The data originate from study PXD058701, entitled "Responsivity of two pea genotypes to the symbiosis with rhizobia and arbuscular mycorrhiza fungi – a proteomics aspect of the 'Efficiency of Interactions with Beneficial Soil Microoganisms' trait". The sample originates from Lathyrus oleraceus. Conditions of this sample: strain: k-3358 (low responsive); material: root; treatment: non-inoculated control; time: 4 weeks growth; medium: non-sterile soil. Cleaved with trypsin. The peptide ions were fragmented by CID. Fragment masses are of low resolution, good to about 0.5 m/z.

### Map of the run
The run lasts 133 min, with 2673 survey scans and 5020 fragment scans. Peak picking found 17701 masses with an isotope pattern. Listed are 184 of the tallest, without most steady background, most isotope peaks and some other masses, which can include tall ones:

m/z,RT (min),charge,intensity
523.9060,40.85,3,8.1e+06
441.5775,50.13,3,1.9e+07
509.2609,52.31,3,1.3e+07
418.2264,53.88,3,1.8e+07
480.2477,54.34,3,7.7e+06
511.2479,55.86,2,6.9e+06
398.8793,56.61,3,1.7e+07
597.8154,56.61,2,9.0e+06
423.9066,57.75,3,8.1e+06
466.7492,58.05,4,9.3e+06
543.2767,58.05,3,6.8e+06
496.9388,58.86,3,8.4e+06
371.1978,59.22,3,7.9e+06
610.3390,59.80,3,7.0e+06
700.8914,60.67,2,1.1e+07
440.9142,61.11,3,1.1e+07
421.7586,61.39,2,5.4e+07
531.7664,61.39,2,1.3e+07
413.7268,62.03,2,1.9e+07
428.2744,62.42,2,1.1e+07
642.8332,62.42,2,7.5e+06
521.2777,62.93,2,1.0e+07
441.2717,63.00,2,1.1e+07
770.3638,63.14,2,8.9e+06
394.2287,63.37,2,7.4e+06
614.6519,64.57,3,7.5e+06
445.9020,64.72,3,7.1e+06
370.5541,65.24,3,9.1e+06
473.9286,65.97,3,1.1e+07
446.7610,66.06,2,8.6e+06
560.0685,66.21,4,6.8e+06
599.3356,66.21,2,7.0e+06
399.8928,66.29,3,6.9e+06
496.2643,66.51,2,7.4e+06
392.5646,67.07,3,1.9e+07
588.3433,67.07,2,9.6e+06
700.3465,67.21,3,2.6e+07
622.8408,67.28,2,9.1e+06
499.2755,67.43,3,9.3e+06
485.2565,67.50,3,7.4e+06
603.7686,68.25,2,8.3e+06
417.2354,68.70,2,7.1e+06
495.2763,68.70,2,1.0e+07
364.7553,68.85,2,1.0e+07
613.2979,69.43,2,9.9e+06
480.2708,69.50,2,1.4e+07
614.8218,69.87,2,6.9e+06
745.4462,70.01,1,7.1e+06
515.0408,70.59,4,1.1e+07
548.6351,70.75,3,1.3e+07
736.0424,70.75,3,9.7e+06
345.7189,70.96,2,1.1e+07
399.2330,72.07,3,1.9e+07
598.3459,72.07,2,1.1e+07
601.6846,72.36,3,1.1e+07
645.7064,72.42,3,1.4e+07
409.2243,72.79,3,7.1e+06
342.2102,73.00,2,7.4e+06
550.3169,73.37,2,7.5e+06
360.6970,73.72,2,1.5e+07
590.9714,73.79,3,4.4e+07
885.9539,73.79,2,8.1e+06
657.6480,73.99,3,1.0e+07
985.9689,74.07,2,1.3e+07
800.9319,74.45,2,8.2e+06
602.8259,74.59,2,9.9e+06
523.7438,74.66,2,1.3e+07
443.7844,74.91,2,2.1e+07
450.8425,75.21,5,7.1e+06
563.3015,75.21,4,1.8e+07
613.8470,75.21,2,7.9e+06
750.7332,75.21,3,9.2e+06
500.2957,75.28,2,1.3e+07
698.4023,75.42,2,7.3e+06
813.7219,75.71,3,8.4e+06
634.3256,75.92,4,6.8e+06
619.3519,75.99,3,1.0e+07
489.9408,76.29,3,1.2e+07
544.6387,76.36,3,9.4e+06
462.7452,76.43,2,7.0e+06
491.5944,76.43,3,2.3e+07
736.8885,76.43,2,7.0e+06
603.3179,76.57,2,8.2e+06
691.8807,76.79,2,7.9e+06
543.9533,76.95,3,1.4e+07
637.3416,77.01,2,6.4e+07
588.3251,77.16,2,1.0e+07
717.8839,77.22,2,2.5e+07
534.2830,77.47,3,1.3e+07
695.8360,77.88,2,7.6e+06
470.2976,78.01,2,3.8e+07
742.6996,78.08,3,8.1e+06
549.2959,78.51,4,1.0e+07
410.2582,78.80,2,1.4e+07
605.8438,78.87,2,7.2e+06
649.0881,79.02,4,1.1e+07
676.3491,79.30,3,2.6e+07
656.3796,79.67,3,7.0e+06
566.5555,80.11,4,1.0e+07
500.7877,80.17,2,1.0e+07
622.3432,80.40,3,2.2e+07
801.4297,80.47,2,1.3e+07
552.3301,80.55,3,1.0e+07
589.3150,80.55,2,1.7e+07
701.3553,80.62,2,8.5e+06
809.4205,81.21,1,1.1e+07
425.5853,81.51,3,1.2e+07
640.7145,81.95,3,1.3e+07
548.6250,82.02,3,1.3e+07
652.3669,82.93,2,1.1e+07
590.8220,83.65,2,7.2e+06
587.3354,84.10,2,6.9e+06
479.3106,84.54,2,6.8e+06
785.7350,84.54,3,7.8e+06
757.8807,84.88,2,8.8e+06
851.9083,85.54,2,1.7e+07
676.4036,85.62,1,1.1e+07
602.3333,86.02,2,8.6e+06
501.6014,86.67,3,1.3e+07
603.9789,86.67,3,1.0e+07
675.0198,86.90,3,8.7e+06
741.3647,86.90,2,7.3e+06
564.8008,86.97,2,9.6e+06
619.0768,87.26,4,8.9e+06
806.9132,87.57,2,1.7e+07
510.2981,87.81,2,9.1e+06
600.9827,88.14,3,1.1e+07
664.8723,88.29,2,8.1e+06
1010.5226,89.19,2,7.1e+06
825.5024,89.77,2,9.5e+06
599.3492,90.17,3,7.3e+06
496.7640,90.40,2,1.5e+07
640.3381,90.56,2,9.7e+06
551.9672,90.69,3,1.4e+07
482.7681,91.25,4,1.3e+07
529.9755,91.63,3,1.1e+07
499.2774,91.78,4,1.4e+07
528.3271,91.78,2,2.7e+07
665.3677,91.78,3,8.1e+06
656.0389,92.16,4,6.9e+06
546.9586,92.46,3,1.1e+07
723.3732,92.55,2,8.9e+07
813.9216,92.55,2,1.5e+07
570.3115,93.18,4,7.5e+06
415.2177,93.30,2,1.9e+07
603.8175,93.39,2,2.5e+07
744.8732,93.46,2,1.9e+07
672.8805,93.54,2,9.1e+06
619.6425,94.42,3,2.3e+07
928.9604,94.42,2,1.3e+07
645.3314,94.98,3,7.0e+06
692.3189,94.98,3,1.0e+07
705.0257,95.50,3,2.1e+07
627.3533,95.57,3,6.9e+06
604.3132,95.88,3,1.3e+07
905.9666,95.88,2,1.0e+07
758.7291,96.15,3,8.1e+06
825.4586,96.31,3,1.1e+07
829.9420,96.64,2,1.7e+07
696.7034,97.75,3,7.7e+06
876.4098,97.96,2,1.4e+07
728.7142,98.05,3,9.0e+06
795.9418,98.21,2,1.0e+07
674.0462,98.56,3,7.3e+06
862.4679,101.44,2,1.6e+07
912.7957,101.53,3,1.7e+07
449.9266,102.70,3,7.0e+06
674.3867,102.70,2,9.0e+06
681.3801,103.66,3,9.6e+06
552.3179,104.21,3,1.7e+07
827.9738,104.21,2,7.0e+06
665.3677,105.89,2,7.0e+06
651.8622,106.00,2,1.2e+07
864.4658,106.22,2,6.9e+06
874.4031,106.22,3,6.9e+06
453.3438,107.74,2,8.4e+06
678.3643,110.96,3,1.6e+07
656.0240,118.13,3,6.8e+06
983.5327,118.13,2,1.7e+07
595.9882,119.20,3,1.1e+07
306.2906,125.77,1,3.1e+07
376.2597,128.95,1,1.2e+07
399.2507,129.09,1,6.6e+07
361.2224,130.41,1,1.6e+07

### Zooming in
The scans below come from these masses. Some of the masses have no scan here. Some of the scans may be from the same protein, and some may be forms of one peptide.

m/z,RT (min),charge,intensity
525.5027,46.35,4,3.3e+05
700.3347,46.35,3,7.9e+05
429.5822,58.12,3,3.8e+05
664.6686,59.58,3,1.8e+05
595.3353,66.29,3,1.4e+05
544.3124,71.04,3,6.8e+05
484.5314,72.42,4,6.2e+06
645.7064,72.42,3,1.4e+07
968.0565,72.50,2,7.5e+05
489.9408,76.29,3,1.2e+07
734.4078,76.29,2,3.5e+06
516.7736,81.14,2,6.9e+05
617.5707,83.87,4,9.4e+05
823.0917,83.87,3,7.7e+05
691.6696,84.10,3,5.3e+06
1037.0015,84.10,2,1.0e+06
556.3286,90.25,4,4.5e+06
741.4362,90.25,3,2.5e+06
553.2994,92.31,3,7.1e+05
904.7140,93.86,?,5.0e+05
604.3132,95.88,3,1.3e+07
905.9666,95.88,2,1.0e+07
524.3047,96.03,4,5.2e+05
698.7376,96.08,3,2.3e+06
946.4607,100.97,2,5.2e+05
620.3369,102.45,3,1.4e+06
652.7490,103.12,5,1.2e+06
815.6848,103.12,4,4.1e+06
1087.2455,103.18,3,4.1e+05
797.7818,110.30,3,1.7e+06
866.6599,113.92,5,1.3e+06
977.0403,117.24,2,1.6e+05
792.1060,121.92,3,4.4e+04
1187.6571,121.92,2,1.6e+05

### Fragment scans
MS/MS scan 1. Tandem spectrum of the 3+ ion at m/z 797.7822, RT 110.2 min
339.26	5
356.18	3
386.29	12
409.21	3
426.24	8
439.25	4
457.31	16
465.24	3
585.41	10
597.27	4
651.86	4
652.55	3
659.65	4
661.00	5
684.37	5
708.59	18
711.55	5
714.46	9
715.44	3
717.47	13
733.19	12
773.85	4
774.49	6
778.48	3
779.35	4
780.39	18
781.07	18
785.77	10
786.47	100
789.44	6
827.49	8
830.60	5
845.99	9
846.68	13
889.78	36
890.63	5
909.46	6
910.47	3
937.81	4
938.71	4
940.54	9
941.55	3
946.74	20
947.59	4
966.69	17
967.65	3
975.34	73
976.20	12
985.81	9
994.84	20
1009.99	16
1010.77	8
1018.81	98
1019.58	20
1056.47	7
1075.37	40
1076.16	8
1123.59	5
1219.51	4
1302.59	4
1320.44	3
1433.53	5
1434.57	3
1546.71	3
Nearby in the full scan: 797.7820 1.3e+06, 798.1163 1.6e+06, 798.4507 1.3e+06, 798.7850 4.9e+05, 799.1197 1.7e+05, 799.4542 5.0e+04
Peak identities: 386.29 is y4, 457.31 is y5, 585.41 is y6, 714.46 is y7, 827.49 is y8, 940.54 is y9, 659.65 is y12++, 733.19 is y13++, 789.44 is y14++, 845.99 is y15++, 889.78 is y16++, 946.74 is y17++, 975.34 is y18++, 1018.81 is y19++, 1075.37 is y20++, 356.18 is b3, 439.25 is y5-H2O, 339.26 is b3-NH3, 426.24 is b4-NH3, 597.27 is b6-NH3, 684.37 is b7-NH3, 909.46 is b9-H2O, 661.00 is b12-H2O++, 830.60 is b15-H2O++, 994.84 is b18-H2O++, 786.47 is a8, 717.47 is b13-H2O++ or y20+++, 715.44 is y7 isotope, 941.55 is y9 isotope
Rank 1: QNLSGNSILFYTIILEKAPAAK, confident, 99%
Source protein: Leghemoglobin Lb5-10 (O48668)

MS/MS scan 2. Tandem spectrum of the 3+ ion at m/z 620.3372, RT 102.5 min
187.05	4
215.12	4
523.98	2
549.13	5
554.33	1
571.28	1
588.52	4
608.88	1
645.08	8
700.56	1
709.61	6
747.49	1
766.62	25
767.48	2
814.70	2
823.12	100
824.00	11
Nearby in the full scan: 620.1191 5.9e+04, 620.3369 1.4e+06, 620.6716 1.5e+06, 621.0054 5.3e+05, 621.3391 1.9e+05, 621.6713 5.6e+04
Peak identities: 588.52 is y10++, 645.08 is y11++, 709.61 is y12++, 766.62 is y13++, 823.12 is y14++, 549.13 is y14+++, 215.12 is b2, 571.28 is b5, 187.05 is a2
Rank 1: TLLNELEVVEGMKLDR, probable, 90%
Source protein: Chaperonin CPN60-2, mitochondrial (KIW84_064624, A0A9D5ABC0)

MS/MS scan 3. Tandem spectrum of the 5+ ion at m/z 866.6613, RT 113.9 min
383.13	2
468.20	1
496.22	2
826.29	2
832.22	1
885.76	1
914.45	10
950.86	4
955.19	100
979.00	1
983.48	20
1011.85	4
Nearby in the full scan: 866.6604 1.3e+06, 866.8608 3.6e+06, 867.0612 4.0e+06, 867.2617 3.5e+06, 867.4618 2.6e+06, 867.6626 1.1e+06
Peak identities: nothing assigned
Rank 1: not identified

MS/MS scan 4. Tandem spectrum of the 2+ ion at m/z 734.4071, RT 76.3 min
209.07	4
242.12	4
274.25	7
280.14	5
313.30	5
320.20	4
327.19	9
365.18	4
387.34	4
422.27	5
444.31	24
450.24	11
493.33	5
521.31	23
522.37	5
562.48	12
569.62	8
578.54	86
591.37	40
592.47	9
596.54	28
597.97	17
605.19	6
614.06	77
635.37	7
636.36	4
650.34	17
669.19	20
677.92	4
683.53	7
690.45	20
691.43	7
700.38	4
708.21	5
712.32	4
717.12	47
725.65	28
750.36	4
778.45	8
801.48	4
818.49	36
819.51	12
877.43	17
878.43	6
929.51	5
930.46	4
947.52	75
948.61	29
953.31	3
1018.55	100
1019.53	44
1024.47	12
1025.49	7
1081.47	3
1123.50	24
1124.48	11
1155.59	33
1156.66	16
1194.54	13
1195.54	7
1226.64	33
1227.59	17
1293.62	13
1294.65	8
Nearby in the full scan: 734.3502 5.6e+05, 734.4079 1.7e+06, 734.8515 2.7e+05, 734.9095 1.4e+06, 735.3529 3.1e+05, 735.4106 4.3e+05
Peak identities: 274.25 is y2, 387.34 is y3, 444.31 is y4, 591.37 is y5, 690.45 is y6, 818.49 is y7, 947.52 is y8, 1018.55 is y9, 1155.59 is y10, 578.54 is y10++, 1226.64 is y11, 614.06 is y11++, 677.92 is y12++, 242.12 is b2, 313.30 is b3, 450.24 is b4, 521.31 is b5, 650.34 is b6, 778.45 is b7, 877.43 is b8, 1024.47 is b9, 1081.47 is b10, 1194.54 is b11, 597.97 is b11++, 1293.62 is b12, 801.48 is y7-NH3, 929.51 is y8-H2O, 422.27 is a4, 493.33 is a5, 750.36 is a7, 725.65 is prec-H2O++, 522.37 is b5 isotope, 592.47 is y5 isotope, 691.43 is y6 isotope, 819.51 is y7 isotope, 878.43 is b8 isotope, 948.61 is y8 isotope, 1019.53 is y9 isotope, 1025.49 is b9 isotope, 1156.66 is y10 isotope, 1195.54 is b11 isotope, 1227.59 is y11 isotope, 1294.65 is b12 isotope
Rank 1: LQAHAEQVFGLVR, confident, 99%
Source protein: Leghemoglobin Lb5-10 (O48668)

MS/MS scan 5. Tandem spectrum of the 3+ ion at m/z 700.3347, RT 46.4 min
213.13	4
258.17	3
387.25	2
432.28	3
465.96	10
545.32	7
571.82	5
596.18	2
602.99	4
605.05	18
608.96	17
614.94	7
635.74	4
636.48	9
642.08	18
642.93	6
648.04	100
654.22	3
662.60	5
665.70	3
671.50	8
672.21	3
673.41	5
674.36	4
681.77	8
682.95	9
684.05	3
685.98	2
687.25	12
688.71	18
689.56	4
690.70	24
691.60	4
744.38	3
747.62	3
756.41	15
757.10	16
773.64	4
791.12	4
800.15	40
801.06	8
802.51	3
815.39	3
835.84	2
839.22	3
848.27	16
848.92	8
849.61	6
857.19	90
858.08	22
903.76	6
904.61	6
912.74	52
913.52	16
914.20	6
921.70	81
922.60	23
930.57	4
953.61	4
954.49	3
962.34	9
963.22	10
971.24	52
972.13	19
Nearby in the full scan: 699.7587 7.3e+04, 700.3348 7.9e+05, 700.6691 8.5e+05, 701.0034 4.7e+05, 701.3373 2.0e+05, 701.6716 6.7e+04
Peak identities: 432.28 is y3, 545.32 is y4, 673.41 is y5, 802.51 is y6, 930.57 is y7, 465.96 is y7++, 605.05 is y9++, 756.41 is y12++, 800.15 is y13++, 857.19 is y14++, 921.70 is y15++, 971.24 is y16++, 648.04 is y16+++, 258.17 is b3, 387.25 is b4, 963.22 is b17++
Rank 1: SAVENSTSDYDKEKLQER, confident, 99%
Source protein: Chaperonin CPN60-2, mitochondrial (KIW84_064624, A0A9D5ABC0)

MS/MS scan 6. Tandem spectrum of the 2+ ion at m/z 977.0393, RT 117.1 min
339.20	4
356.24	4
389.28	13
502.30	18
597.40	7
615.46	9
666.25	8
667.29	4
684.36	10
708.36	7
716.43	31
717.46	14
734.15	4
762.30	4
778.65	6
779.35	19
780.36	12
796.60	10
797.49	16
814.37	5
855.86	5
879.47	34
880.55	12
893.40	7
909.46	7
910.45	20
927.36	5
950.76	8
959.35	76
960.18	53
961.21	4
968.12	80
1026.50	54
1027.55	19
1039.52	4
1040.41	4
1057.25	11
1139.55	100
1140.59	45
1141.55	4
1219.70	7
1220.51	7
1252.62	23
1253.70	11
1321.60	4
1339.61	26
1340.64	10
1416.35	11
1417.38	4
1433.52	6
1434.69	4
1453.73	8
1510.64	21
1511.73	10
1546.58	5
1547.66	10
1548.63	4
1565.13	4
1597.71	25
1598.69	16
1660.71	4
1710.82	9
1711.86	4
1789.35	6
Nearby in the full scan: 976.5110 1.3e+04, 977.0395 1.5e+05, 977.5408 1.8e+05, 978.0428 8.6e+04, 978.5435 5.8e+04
Compared with scan 1, this peptide measures about 438.26 Da lighter. Recurring here: that scan's b3. Shifted by that mass, divided by the ion's charge: that scan's y8 to 389.28 (y3 here), y9 to 502.30 (y4 here), y20++ to 855.86 (y15++ here).
Peak identities: 389.28 is y3, 502.30 is y4, 615.46 is y5, 716.43 is y6, 879.47 is y7, 1026.50 is y8, 1139.55 is y9, 1252.62 is y10, 1339.61 is y11, 1453.73 is y12, 1510.64 is y13, 1597.71 is y14, 1710.82 is y15, 855.86 is y15++, 356.24 is b3, 814.37 is b8, 927.36 is b9, 339.20 is b3-NH3, 684.36 is b7-NH3, 909.46 is b9-H2O, 910.45 is b9-NH3, 1057.25 is b10-NH3, 1219.70 is b11-H2O, 1433.52 is b13-H2O, 1546.58 is b14-H2O, 1547.66 is b14-NH3, 1660.71 is b15-NH3, 968.12 is prec-H2O++, 717.46 is y6 isotope, 880.55 is y7 isotope, 1027.55 is y8 isotope, 1140.59 is y9 isotope, 1253.70 is y10 isotope, 1340.64 is y11 isotope, 1511.73 is y13 isotope, 1548.63 is b14-NH3 isotope, 1598.69 is y14 isotope, 1711.86 is y15 isotope
Rank 1: QNLSGNSILFYTIILEK, confident, 99%
Source protein: Leghemoglobin Lb5-10 (O48668)

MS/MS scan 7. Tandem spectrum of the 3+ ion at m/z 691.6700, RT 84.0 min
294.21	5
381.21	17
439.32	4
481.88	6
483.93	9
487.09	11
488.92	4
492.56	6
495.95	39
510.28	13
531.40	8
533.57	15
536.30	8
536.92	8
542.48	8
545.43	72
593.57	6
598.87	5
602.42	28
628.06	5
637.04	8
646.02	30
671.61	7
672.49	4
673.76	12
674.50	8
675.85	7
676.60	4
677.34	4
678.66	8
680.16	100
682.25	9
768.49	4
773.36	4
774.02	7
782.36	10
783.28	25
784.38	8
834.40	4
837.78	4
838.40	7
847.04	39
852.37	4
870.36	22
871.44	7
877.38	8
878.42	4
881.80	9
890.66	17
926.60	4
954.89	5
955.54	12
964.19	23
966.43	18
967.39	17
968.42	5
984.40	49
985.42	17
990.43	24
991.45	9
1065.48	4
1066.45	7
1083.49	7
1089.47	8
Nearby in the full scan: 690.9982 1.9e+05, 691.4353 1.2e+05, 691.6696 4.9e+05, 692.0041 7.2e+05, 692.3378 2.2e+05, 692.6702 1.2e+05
Peak identities: 294.21 is y2, 381.21 is y3, 510.28 is y4, 783.28 is y6, 870.36 is y7, 984.40 is y8, 1083.49 is y9, 542.48 is y9++, 598.87 is y10++, 677.34 is b6, 877.38 is b8, 990.43 is b9, 495.95 is b9++, 1089.47 is b10, 545.43 is b10++, 602.42 is b11++, 646.02 is b12++, 782.36 is b14++, 847.04 is b15++, 890.66 is b16++, 964.19 is b17++, 852.37 is y7-H2O, 966.43 is y8-H2O, 1065.48 is y9-H2O, 1066.45 is y9-NH3, 784.38 is y6 isotope, 871.44 is y7 isotope, 878.42 is b8 isotope, 985.42 is y8 isotope, 991.45 is b9 isotope
Rank 1: GFTDKQEALVNSSWESFK, confident, 99%
Source protein: Leghemoglobin Lb5-10 (O48668)

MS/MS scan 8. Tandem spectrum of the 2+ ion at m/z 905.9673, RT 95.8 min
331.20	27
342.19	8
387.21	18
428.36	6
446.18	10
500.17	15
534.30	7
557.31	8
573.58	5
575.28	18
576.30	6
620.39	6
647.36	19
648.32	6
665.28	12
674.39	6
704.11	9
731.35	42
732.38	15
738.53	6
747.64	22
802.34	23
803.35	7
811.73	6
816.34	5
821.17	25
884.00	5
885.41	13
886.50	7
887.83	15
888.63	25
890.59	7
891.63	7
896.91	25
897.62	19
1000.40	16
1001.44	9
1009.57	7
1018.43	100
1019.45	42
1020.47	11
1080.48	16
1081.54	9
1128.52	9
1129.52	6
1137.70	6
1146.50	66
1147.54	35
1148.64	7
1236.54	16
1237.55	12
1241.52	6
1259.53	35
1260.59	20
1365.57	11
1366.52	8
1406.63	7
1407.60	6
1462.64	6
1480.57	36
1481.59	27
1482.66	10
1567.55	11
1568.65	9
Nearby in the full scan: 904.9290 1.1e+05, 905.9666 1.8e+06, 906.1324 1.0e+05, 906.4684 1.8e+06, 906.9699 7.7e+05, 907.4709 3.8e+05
Peak identities: 331.20 is y3, 446.18 is y4, 575.28 is y5, 674.39 is y6, 731.35 is y7, 802.34 is y8, 1018.43 is y10, 1146.50 is y11, 1259.53 is y12, 1406.63 is y13, 704.11 is y13++, 747.64 is y14++, 821.17 is y15++, 665.28 is b6, 1009.57 is b9, 1080.48 is b10, 1137.70 is b11, 1236.54 is b12, 1365.57 is b13, 1480.57 is b14, 885.41 is y9-H2O, 1000.40 is y10-H2O, 1128.52 is y11-H2O, 1241.52 is y12-H2O, 387.21 is b4-H2O, 534.30 is b5-H2O, 647.36 is b6-H2O, 1462.64 is b14-H2O, 896.91 is prec-H2O++, 576.30 is y5 isotope, 732.38 is y7 isotope, 803.35 is y8 isotope, 886.50 is y9-H2O isotope, 1019.45 is y10 isotope, 1081.54 is b10 isotope, 1147.54 is y11 isotope, 1237.55 is b12 isotope, 1260.59 is y12 isotope, 1366.52 is b13 isotope, 1407.60 is y13 isotope, 1481.59 is b14 isotope
Rank 1: GLFSFLKDTAGVEDSPK, confident, 99%
Source protein: Leghemoglobin Lb5-10 (O48668)

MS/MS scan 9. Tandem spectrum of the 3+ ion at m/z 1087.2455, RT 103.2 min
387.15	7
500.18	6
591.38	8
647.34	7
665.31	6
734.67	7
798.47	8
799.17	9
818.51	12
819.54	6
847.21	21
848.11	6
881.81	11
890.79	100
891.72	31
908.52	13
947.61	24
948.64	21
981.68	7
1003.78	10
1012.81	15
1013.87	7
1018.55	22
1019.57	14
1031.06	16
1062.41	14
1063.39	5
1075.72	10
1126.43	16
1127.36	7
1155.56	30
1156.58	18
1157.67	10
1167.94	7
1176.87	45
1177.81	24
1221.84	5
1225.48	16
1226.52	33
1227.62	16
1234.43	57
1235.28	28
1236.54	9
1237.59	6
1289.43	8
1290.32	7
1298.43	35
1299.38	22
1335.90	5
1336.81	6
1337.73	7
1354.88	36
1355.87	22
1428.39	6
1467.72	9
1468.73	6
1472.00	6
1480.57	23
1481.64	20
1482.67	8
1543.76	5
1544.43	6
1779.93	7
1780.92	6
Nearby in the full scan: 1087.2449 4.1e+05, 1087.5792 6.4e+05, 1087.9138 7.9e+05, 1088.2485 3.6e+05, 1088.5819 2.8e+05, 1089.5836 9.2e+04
Against scan 8, this peptide measures about 1448.79 Da heavier. Recurring here: scan 8's b6, b12 and b14. Shifted by that mass, divided by the ion's charge: that scan's y3 to 1779.93 (y16 here), y14++ to 1472.00 (y27++ here).
Peak identities: 591.38 is y5, 818.51 is y7, 947.61 is y8, 1018.55 is y9, 1155.56 is y10, 1226.52 is y11, 1467.72 is y13, 734.67 is y13++, 798.47 is y14++, 847.21 is y15++, 1779.93 is y16, 1012.81 is y18++, 1126.43 is y21++, 1176.87 is y22++, 1234.43 is y23++, 1298.43 is y24++, 1472.00 is y27++, 665.31 is b6, 908.52 is b8, 1236.54 is b12, 1480.57 is b14, 1221.84 is b23++, 1543.76 is b29++, 1336.81 is y12-H2O, 647.34 is b6-H2O, 890.79 is y16++ or b25+++, 1225.48 is y23-H2O++ or y23-NH3++, 1354.88 is y25++ or y12, 819.54 is y7 isotope, 1019.57 is y9 isotope, 1156.58 is y10 isotope, 1227.62 is y11 isotope, 1237.59 is b12 isotope, 1468.73 is y13 isotope, 1481.64 is b14 isotope, 1780.92 is y16 isotope
Rank 1: GLFSFLKDTAGVEDSPKLQAHAEQVFGLVR, confident, 99%
Source protein: Leghemoglobin Lb5-10 (O48668)

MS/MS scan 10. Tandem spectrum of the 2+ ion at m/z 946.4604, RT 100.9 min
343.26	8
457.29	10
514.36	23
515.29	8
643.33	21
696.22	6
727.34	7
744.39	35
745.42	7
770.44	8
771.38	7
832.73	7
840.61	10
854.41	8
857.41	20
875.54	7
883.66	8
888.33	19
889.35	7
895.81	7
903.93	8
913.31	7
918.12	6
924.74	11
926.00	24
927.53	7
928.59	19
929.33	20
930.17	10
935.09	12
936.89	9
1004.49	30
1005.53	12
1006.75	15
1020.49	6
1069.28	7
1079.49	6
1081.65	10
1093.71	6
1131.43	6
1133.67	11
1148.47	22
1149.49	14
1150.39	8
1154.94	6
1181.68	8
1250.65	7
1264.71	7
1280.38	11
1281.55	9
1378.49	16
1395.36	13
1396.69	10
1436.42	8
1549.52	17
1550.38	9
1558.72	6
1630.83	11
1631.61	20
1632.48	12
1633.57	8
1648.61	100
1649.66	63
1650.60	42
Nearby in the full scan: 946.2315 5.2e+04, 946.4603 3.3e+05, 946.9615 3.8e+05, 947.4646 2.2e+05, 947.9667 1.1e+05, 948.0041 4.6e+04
Peak identities: 343.26 is y3, 457.29 is y4, 514.36 is y5, 643.33 is y6, 744.39 is y7, 857.41 is y8, 1004.49 is y9, 1133.67 is y10, 1280.38 is y11, 1558.72 is y13, 888.33 is b7, 1148.47 is b9, 1378.49 is b11, 1549.52 is b13, 1648.61 is b14, 727.34 is y7-NH3, 1131.43 is b9-NH3, 1630.83 is b14-H2O, 1631.61 is b14-NH3, 515.29 is y5 isotope, 745.42 is y7 isotope, 889.35 is b7 isotope, 1005.53 is y9 isotope, 1149.49 is b9 isotope, 1281.55 is y11 isotope, 1550.38 is b13 isotope, 1632.48 is b14-NH3 isotope, 1649.66 is b14 isotope
Rank 1: YAVYDFEFITEGNVPK, confident, 99%
Source protein: Actin-depolymerizing factor 3 (KIW84_071698, A0A9D4VK68)

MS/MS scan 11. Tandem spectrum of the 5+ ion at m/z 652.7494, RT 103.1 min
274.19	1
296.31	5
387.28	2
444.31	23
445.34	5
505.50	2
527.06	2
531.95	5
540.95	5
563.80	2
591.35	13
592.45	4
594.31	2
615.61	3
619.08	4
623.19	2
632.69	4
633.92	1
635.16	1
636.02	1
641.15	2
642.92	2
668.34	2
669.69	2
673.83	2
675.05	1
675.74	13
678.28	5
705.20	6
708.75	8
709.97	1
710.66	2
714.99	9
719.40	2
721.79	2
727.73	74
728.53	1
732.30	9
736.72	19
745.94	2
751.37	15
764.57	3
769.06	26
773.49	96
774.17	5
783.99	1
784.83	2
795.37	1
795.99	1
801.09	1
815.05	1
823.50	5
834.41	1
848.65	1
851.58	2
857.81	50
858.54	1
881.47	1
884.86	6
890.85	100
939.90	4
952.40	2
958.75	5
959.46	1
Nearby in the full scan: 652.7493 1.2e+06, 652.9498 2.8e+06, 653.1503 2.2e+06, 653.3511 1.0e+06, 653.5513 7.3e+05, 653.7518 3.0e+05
Peak identities: 444.31 is y4, 591.35 is y5, 296.31 is y5++, 675.74 is y18+++, 727.73 is y20+++, 751.37 is y21+++, 540.95 is b10++, 857.81 is b24+++, 890.85 is y16++ or b25+++, 445.34 is y4 isotope, 592.45 is y5 isotope
Rank 1: GLFSFLKDTAGVEDSPKLQAHAEQVFGLVR, confident, 99%
Source protein: Leghemoglobin Lb5-10 (O48668)

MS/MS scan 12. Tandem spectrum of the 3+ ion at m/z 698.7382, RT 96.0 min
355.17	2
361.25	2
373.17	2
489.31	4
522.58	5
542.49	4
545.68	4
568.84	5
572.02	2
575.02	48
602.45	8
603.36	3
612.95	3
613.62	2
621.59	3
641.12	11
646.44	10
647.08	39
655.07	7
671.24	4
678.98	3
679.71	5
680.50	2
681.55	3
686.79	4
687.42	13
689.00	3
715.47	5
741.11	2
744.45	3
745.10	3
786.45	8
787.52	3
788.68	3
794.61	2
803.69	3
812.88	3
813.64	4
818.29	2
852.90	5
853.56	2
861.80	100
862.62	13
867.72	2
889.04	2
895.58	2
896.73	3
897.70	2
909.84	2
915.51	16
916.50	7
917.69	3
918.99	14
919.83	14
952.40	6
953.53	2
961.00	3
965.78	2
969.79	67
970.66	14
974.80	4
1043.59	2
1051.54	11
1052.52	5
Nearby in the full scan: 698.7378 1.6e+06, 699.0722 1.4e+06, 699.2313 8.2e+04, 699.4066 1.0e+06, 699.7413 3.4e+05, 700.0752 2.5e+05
Peak identities: 361.25 is y3, 489.31 is y4, 602.45 is y5, 715.47 is y6, 786.45 is y7, 915.51 is y8, 1043.59 is y9, 744.45 is y13++, 861.80 is y15++, 575.02 is y15+++, 918.99 is y16++, 969.79 is y17++, 647.08 is y17+++, 373.17 is b4, 952.40 is b9, 1051.54 is b10, 603.36 is y5 isotope, 787.52 is y7 isotope, 916.50 is y8 isotope, 953.53 is b9 isotope, 1052.52 is b10 isotope
Rank 1: GVTDPHFVVVKEALLQTIK, confident, 99%
Source protein: Leghemoglobin Lb5-10 (O48668)

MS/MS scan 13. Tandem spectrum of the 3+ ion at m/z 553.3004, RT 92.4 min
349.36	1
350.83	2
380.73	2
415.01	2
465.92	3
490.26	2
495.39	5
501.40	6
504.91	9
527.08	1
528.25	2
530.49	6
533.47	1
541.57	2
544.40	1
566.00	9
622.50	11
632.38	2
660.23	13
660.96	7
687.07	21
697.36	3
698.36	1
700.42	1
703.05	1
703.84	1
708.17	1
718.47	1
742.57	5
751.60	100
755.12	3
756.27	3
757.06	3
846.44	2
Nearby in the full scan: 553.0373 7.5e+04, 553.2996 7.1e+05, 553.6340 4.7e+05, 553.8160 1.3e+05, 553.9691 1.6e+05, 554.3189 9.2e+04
Peak identities: 632.38 is y6, 380.73 is y7++, 465.92 is y9++, 530.49 is y10++, 566.00 is y11++, 622.50 is y12++, 687.07 is y13++, 751.60 is y14++, 501.40 is y14+++, 528.25 is b5, 504.91 is b10-H2O++
Rank 1: GVEELAEAVKVTMGPK, confident, 99%
Source protein: Chaperonin CPN60-2, mitochondrial (KIW84_064624, A0A9D5ABC0)

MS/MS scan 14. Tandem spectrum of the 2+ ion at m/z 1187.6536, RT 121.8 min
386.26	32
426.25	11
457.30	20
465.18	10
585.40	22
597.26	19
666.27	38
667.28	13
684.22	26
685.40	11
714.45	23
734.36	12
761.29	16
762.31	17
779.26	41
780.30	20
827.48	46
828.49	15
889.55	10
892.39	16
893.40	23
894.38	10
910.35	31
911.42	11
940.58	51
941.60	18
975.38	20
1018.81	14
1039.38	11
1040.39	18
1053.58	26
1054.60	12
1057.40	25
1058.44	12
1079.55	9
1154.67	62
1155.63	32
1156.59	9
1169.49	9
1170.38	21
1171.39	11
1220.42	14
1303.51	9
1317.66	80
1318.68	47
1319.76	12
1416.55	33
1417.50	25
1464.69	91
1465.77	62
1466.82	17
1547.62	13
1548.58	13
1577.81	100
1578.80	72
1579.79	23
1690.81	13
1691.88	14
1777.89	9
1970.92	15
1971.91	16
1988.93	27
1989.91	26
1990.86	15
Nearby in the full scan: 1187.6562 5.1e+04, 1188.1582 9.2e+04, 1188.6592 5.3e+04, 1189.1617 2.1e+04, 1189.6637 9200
Compared with scan 1, the neutral mass is about 17.03 Da lighter. Shared peaks include that scan's y5, y6, y7, y8, y9, y16++, y18++ and y19++.
Peak identities: 386.26 is y4, 457.30 is y5, 585.40 is y6, 714.45 is y7, 827.48 is y8, 940.58 is y9, 1053.58 is y10, 1154.67 is y11, 1317.66 is y12, 1464.69 is y13, 1577.81 is y14, 1690.81 is y15, 1777.89 is y16, 889.55 is y16++, 975.38 is y18++, 1018.81 is y19++, 426.25 is b4, 597.26 is b6, 684.22 is b7, 910.35 is b9, 1057.40 is b10, 1220.42 is b11, 1547.62 is b14, 1988.93 is b18, 465.18 is b5-H2O, 666.27 is b7-H2O, 779.26 is b8-H2O, 892.39 is b9-H2O, 893.40 is b9-NH3, 1039.38 is b10-H2O, 1040.39 is b10-NH3, 1303.51 is b12-H2O, 1416.55 is b13-H2O, 1970.92 is b18-H2O, 685.40 is b7 isotope, 828.49 is y8 isotope, 894.38 is b9-NH3 isotope, 911.42 is b9 isotope, 941.60 is y9 isotope, 1054.60 is y10 isotope, 1058.44 is b10 isotope, 1155.63 is y11 isotope, 1318.68 is y12 isotope, 1417.50 is b13-H2O isotope, 1465.77 is y13 isotope, 1548.58 is b14 isotope, 1578.80 is y14 isotope, 1691.88 is y15 isotope, 1971.91 is b18-H2O isotope, 1989.91 is b18 isotope
Rank 1: [Gln->pyro-Glu]-QNLSGNSILFYTIILEKAPAAK, confident, 99%
Source protein: Leghemoglobin Lb5-10 (O48668)

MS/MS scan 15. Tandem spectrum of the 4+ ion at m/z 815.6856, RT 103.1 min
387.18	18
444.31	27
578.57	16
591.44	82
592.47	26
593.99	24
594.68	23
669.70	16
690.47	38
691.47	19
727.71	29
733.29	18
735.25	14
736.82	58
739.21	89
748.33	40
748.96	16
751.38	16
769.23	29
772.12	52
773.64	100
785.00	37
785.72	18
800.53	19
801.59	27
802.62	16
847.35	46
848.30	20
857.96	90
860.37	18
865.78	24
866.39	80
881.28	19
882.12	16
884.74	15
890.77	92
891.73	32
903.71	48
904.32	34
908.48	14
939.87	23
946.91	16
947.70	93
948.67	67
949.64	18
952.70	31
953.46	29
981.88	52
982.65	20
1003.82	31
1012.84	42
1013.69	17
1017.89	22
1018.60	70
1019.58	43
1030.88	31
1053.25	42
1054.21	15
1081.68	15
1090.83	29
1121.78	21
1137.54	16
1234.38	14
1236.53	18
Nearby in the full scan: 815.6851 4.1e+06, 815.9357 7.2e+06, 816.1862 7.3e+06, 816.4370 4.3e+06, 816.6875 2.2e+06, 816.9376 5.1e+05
Same neutral mass as scan 9, at another charge and at about the same time. Shared peaks include scan 9's b8, b12, y5, y8, y9, y15++, y18++ and y23++.
Peak identities: 444.31 is y4, 591.44 is y5, 690.47 is y6, 947.70 is y8, 1018.60 is y9, 578.57 is y10++, 847.35 is y15++, 1012.84 is y18++, 1090.83 is y20++, 727.71 is y20+++, 751.38 is y21+++, 1234.38 is y23++, 903.71 is y25+++, 981.88 is y27+++, 1030.88 is y28+++, 908.48 is b8, 1137.54 is b11, 1236.53 is b12, 1017.89 is b19++, 1053.25 is b20++, 1121.78 is b21++, 748.33 is b21+++, 772.12 is b22+++, 800.53 is y7-H2O, 801.59 is y7-NH3, 387.18 is y3 or b4-H2O, 890.77 is y16++ or b25+++, 939.87 is b26+++ or y17-NH3++, 592.47 is y5 isotope, 691.47 is y6 isotope, 802.62 is y7-NH3 isotope, 948.67 is y8 isotope, 1019.58 is y9 isotope
Rank 1: GLFSFLKDTAGVEDSPKLQAHAEQVFGLVR, confident, 99%
Source protein: Leghemoglobin Lb5-10 (O48668)

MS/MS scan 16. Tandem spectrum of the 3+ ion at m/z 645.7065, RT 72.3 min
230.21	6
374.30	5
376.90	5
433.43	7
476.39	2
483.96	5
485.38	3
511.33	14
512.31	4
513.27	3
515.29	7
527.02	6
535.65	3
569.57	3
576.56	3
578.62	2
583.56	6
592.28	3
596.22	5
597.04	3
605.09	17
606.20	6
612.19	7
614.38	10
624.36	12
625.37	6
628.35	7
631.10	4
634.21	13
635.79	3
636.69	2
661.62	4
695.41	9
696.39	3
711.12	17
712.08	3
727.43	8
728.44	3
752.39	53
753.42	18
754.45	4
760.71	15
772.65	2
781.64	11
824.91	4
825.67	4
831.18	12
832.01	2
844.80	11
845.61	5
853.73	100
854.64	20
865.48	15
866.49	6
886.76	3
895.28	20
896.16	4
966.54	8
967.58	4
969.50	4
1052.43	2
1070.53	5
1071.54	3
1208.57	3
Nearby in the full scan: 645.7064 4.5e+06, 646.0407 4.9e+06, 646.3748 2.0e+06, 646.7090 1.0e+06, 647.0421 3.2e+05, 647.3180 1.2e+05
Peak identities: 374.30 is y3, 511.33 is y4, 624.36 is y5, 695.41 is y6, 752.39 is y7, 865.48 is y8, 966.54 is y9, 483.96 is y9++, 576.56 is y11++, 1208.57 is y12, 605.09 is y12++, 661.62 is y13++, 711.12 is y14++, 760.71 is y15++, 824.91 is y16++, 853.73 is y17++, 230.21 is b2, 515.29 is b5, 614.38 is b6, 727.43 is b7, 969.50 is b10, 485.38 is b10++, 1070.53 is b11, 592.28 is b12++, 781.64 is b16++, 831.18 is b17++, 895.28 is b18++, 512.31 is y4 isotope, 625.37 is y5 isotope, 696.39 is y6 isotope, 728.44 is b7 isotope, 753.42 is y7 isotope, 866.49 is y8 isotope, 967.58 is y9 isotope, 1071.54 is b11 isotope
Rank 1: TKGEVVLGNATLGAIHVQK, confident, 99%
Source protein: a variant or close relative of Leghemoglobin Lb5-10 (O48668)

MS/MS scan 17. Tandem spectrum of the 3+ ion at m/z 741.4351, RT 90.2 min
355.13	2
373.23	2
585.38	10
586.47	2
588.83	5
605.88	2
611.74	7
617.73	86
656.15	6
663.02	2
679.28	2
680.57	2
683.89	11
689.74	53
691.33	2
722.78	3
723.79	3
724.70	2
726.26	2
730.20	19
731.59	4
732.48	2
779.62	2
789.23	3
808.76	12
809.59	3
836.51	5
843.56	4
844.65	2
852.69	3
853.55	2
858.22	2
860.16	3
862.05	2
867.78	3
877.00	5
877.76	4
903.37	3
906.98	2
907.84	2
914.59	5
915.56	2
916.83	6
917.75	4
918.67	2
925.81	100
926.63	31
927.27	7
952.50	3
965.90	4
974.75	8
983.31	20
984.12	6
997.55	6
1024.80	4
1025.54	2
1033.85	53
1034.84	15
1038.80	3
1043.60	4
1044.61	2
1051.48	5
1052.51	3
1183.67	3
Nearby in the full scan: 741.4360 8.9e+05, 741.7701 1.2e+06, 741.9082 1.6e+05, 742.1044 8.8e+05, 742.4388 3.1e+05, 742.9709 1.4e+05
Against scan 12, the neutral mass is about 128.09 Da heavier. Recurring here: scan 12's b4, b9 and b10. Moved by the same mass, divided by the ion's charge: scan 12's y5 to 730.20 (y6 here), y6 to 843.56 (y7 here), y7 to 914.59 (y8 here), y8 to 1043.60 (y9 here), y13++ to 808.76 (y14++ here).
Peak identities: 730.20 is y6, 843.56 is y7, 914.59 is y8, 1043.60 is y9, 808.76 is y14++, 877.00 is y15++, 585.38 is y15+++, 925.81 is y16++, 617.73 is y16+++, 983.31 is y17++, 1033.85 is y18++, 689.74 is y18+++, 373.23 is b4, 952.50 is b9, 1051.48 is b10, 974.75 is b18++, 355.13 is b4-H2O, 683.89 is y18-NH3+++ or y18-H2O+++, 844.65 is y7 isotope, 915.56 is y8 isotope, 1044.61 is y9 isotope, 1052.51 is b10 isotope
Rank 1: GVTDPHFVVVKEALLQTIKK, confident, 99%
Source protein: Leghemoglobin Lb5-10 (O48668)

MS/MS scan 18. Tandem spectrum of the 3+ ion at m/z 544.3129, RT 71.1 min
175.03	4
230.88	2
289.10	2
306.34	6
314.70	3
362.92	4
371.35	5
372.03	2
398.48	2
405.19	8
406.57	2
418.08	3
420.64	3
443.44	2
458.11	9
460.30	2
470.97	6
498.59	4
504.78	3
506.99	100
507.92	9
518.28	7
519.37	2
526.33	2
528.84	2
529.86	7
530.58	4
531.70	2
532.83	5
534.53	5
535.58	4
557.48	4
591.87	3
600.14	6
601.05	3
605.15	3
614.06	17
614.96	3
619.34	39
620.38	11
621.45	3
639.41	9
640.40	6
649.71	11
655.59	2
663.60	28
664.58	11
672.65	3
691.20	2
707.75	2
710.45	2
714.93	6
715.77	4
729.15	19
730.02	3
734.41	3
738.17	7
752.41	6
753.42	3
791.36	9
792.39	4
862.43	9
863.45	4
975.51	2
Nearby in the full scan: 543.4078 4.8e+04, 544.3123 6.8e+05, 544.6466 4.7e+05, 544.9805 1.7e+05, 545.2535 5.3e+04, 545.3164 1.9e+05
Peak identities: 175.03 is y1, 405.19 is y3, 518.28 is y4, 619.34 is y5, 734.41 is y6, 791.36 is y7, 862.43 is y8, 975.51 is y9, 460.30 is b3, 506.99 is b9++, 614.06 is b11++, 663.60 is b12++, 729.15 is b13++, 289.10 is y2-NH3, 639.41 is b5-NH3, 752.41 is b6-NH3, 519.37 is y4 isotope, 620.38 is y5 isotope, 753.42 is b6-NH3 isotope, 792.39 is y7 isotope, 863.45 is y8 isotope
Rank 1: FRRPVIAGDTLVMR, confident, 99%
Source protein: 3-hydroxyacyl-[acyl-carrier-protein] dehydratase (KIW84_072486, A0A9D4VLV9)

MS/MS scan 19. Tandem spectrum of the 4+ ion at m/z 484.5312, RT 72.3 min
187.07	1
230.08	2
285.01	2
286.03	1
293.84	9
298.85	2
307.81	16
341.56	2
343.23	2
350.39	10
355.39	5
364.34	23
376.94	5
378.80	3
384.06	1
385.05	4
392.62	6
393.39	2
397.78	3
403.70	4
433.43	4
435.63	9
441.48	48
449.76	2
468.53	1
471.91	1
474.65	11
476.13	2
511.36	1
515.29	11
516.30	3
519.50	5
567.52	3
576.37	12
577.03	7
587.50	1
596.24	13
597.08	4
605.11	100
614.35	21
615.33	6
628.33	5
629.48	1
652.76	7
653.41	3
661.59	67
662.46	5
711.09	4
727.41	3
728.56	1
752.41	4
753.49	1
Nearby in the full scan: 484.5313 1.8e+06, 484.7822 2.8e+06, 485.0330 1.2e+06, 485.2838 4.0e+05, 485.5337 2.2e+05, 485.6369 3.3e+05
Same neutral mass as scan 16, in a different charge state and at about the same time. Shared peaks include scan 16's b5, b6, b7, y7, y11++, y12++, y13++ and y14++.
Peak identities: 752.41 is y7, 433.43 is y8++, 519.50 is y10++, 576.37 is y11++, 605.11 is y12++, 661.59 is y13++, 441.48 is y13+++, 711.09 is y14++, 515.29 is b5, 614.35 is b6, 307.81 is b6++, 727.41 is b7, 364.34 is b7++, 474.65 is y14+++ or y9-H2O++, 516.30 is b5 isotope, 615.33 is b6 isotope, 728.56 is b7 isotope, 753.49 is y7 isotope
Rank 1: TKGEVVLGNATLGAIHVQK, confident, 99%
Source protein: a variant or close relative of Leghemoglobin Lb5-10 (O48668)

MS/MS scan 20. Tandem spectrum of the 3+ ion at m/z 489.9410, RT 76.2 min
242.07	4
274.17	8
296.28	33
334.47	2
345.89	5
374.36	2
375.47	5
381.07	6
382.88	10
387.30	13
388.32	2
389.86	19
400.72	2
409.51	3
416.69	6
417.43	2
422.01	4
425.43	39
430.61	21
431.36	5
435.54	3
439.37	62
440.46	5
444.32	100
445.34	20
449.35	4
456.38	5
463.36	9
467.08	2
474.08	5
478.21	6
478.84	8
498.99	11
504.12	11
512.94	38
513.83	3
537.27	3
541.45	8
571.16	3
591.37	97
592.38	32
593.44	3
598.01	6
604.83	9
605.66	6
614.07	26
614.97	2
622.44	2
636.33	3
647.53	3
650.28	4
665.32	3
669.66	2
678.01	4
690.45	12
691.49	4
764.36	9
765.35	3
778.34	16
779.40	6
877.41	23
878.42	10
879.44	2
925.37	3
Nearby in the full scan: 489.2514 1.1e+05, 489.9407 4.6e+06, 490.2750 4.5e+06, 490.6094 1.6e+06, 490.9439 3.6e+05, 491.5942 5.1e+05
Same neutral mass as scan 4, in a different charge state and at about the same time. The peaks in common include scan 4's b11++, y2, y3, y4, y5, y6, y11++ and y12++.
Peak identities: 274.17 is y2, 387.30 is y3, 444.32 is y4, 591.37 is y5, 296.28 is y5++, 690.45 is y6, 345.89 is y6++, 614.07 is y11++, 678.01 is y12++, 242.07 is b2, 650.28 is b6, 778.34 is b7, 389.86 is b7++, 877.41 is b8, 439.37 is b8++, 512.94 is b9++, 541.45 is b10++, 598.01 is b11++, 647.53 is b12++, 604.83 is y11-H2O++, 388.32 is y3 isotope, 445.34 is y4 isotope, 592.38 is y5 isotope, 691.49 is y6 isotope, 779.40 is b7 isotope, 878.42 is b8 isotope
Rank 1: LQAHAEQVFGLVR, confident, 99%
Source protein: Leghemoglobin Lb5-10 (O48668)

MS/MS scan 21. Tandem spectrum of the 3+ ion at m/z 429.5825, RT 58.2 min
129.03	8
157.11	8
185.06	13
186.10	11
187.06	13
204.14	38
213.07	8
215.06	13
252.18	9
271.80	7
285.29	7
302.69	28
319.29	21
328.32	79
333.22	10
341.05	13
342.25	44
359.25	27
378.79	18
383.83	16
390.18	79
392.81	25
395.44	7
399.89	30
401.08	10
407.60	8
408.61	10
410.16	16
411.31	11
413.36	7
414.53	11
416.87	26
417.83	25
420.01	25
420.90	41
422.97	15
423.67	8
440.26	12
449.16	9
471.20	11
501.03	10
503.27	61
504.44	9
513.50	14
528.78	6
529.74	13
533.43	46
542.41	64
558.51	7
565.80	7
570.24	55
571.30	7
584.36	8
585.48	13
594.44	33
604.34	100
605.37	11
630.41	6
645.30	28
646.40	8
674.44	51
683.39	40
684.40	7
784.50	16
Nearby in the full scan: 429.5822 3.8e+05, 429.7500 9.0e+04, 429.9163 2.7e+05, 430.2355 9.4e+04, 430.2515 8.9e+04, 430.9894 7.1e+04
Peak identities: 204.14 is y2, 319.29 is y3, 390.18 is y4, 503.27 is y5, 252.18 is y5++, 604.34 is y6, 302.69 is y6++, 359.25 is y7++, 565.80 is y11++, 594.44 is y12++, 157.11 is b2, 285.29 is b3, 471.20 is b5, 570.24 is b6, 683.39 is b7, 342.25 is b7++, 784.50 is b8, 392.81 is b8++, 542.41 is b11++, 187.06 is y2-NH3, 333.22 is b7-H2O++, 383.83 is b8-H2O++, 440.26 is b9-H2O++, 533.43 is b11-H2O++, 129.03 is a2 or y1-H2O, 423.67 is prec-H2O+++, 504.44 is y5 isotope, 571.30 is b6 isotope, 605.37 is y6 isotope, 684.40 is b7 isotope
Rank 1: VGKEGVITIADGK, confident, 99%
Source protein: Chaperonin CPN60-2, mitochondrial (KIW84_064624, A0A9D5ABC0)

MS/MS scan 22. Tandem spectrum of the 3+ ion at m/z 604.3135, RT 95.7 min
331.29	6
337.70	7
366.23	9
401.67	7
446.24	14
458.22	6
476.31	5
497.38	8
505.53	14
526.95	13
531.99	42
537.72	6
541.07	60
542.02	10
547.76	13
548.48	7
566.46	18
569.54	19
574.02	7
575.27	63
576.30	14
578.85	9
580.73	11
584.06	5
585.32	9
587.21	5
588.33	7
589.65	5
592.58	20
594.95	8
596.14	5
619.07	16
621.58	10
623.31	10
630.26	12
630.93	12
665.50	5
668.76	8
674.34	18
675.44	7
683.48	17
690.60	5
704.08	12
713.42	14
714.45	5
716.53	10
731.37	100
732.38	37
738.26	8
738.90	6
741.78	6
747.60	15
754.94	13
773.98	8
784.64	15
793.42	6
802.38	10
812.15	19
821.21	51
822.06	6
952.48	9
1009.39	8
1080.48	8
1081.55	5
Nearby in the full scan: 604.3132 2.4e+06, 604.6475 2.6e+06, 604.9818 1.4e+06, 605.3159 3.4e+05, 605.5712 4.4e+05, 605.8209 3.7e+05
The same neutral mass as scan 8, at another charge and at about the same time. Recurring here: that scan's y4, y5, y6, y7, y8, y13++, y14++ and y15++.
Peak identities: 331.29 is y3, 446.24 is y4, 575.27 is y5, 674.34 is y6, 337.70 is y6++, 731.37 is y7, 366.23 is y7++, 802.38 is y8, 401.67 is y8++, 574.02 is y11++, 630.26 is y12++, 704.08 is y13++, 747.60 is y14++, 821.21 is y15++, 547.76 is y15+++, 665.50 is b6, 793.42 is b7, 1009.39 is b9, 505.53 is b9++, 1080.48 is b10, 541.07 is b10++, 569.54 is b11++, 619.07 is b12++, 683.48 is b13++, 784.64 is b15++, 713.42 is y7-H2O, 531.99 is b10-H2O++, 576.30 is y5 isotope, 675.44 is y6 isotope, 714.45 is y7-H2O isotope, 732.38 is y7 isotope, 1081.55 is b10 isotope
Rank 1: GLFSFLKDTAGVEDSPK, confident, 99%
Source protein: Leghemoglobin Lb5-10 (O48668)

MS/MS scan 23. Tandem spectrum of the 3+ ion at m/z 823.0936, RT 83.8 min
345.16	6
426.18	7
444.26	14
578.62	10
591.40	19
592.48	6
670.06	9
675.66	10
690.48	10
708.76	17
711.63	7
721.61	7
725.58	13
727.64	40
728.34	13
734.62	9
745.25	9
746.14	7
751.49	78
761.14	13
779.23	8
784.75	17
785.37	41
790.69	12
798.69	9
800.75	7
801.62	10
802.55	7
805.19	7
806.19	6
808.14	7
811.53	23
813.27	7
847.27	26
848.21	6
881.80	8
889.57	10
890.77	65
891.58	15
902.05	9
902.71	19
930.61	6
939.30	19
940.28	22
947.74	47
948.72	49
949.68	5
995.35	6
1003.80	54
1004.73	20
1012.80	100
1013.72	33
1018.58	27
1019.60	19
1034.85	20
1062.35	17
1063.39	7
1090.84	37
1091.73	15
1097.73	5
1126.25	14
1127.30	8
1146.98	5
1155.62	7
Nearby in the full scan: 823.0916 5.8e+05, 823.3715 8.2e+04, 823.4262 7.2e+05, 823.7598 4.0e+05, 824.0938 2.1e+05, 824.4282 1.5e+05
Compared with scan 11, the neutral mass is about 792.45 Da lighter. Recurring here: that scan's y5, y20+++ and y21+++.
Peak identities: 591.40 is y5, 690.48 is y6, 947.74 is y8, 1018.58 is y9, 1155.62 is y10, 578.62 is y10++, 734.62 is y13++, 798.69 is y14++, 847.27 is y15++, 890.77 is y16++, 1062.35 is y19++, 708.76 is y19+++, 1090.84 is y20++, 727.64 is y20+++, 1126.25 is y21++, 751.49 is y21+++, 345.16 is b4, 761.14 is b15++, 889.57 is b17++, 1097.73 is b21++, 1146.98 is b22++, 444.26 is y4 or b5, 675.66 is y18+++ or b19+++, 725.58 is b14++ or y13-H2O++, 939.30 is b18++ or y17-H2O++, 1003.80 is b19-H2O++ or y18-H2O++, 1012.80 is y18++ or b19++, 592.48 is y5 isotope, 1019.60 is y9 isotope
Rank 1: DTAGVEDSPKLQAHAEQVFGLVR, confident, 99%
Source protein: Leghemoglobin Lb5-10 (O48668)

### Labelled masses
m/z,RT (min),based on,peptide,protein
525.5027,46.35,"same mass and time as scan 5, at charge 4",SAVENSTSDYDKEKLQER,"Chaperonin CPN60-2, mitochondrial (A0A9D5ABC0)"
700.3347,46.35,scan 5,SAVENSTSDYDKEKLQER,"Chaperonin CPN60-2, mitochondrial (A0A9D5ABC0)"
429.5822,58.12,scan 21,VGKEGVITIADGK,"Chaperonin CPN60-2, mitochondrial (A0A9D5ABC0)"
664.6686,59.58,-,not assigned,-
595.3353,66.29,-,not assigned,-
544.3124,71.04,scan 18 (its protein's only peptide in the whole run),FRRPVIAGDTLVMR,3-hydroxyacyl-[acyl-carrier-protein] dehydratase (A0A9D4VLV9) (rests on one peptide)
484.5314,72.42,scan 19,TKGEVVLGNATLGAIHVQK,a variant or close relative of Leghemoglobin Lb5-10 (O48668)
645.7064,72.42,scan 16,TKGEVVLGNATLGAIHVQK,a variant or close relative of Leghemoglobin Lb5-10 (O48668)
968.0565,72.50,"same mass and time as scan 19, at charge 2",TKGEVVLGNATLGAIHVQK,a variant or close relative of Leghemoglobin Lb5-10 (O48668)
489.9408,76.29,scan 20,LQAHAEQVFGLVR,Leghemoglobin Lb5-10 (O48668)
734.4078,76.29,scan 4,LQAHAEQVFGLVR,Leghemoglobin Lb5-10 (O48668)
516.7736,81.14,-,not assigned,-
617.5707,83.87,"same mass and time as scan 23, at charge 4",DTAGVEDSPKLQAHAEQVFGLVR,Leghemoglobin Lb5-10 (O48668)
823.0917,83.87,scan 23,DTAGVEDSPKLQAHAEQVFGLVR,Leghemoglobin Lb5-10 (O48668)
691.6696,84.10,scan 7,GFTDKQEALVNSSWESFK,Leghemoglobin Lb5-10 (O48668)
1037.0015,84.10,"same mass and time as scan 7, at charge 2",GFTDKQEALVNSSWESFK,Leghemoglobin Lb5-10 (O48668)
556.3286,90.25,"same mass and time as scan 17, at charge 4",GVTDPHFVVVKEALLQTIKK,Leghemoglobin Lb5-10 (O48668)
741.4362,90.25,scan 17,GVTDPHFVVVKEALLQTIKK,Leghemoglobin Lb5-10 (O48668)
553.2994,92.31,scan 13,GVEELAEAVKVTMGPK,"Chaperonin CPN60-2, mitochondrial (A0A9D5ABC0)"
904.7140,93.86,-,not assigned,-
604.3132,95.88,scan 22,GLFSFLKDTAGVEDSPK,Leghemoglobin Lb5-10 (O48668)
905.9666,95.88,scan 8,GLFSFLKDTAGVEDSPK,Leghemoglobin Lb5-10 (O48668)
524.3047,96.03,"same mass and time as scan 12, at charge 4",GVTDPHFVVVKEALLQTIK,Leghemoglobin Lb5-10 (O48668)
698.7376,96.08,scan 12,GVTDPHFVVVKEALLQTIK,Leghemoglobin Lb5-10 (O48668)
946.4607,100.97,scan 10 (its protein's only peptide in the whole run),YAVYDFEFITEGNVPK,Actin-depolymerizing factor 3 (A0A9D4VK68) (rests on one peptide)
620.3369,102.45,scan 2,TLLNELEVVEGMKLDR,"Chaperonin CPN60-2, mitochondrial (A0A9D5ABC0)"
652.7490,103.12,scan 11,GLFSFLKDTAGVEDSPKLQAHAEQVFGLVR,Leghemoglobin Lb5-10 (O48668)
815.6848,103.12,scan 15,GLFSFLKDTAGVEDSPKLQAHAEQVFGLVR,Leghemoglobin Lb5-10 (O48668)
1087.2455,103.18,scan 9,GLFSFLKDTAGVEDSPKLQAHAEQVFGLVR,Leghemoglobin Lb5-10 (O48668)
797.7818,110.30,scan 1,QNLSGNSILFYTIILEKAPAAK,Leghemoglobin Lb5-10 (O48668)
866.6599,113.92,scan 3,not assigned,-
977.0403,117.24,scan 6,QNLSGNSILFYTIILEK,Leghemoglobin Lb5-10 (O48668)
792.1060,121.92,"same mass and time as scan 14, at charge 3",[Gln->pyro-Glu]-QNLSGNSILFYTIILEKAPAAK,Leghemoglobin Lb5-10 (O48668)
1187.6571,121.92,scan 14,[Gln->pyro-Glu]-QNLSGNSILFYTIILEKAPAAK,Leghemoglobin Lb5-10 (O48668)

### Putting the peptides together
- Scans 1, 4, 6, 7, 8, 9, 11, 12, 14, 15, 16, 17, 19, 20, 22 and 23: 10 peptides of Leghemoglobin Lb5-10 (O48668) or of its close relatives.
- Scans 2, 5, 13 and 21: 4 peptides of Chaperonin CPN60-2, mitochondrial (KIW84_064624, A0A9D5ABC0). These scans cover residues 50-65, 200-228 and 382-399 of its 579 residues.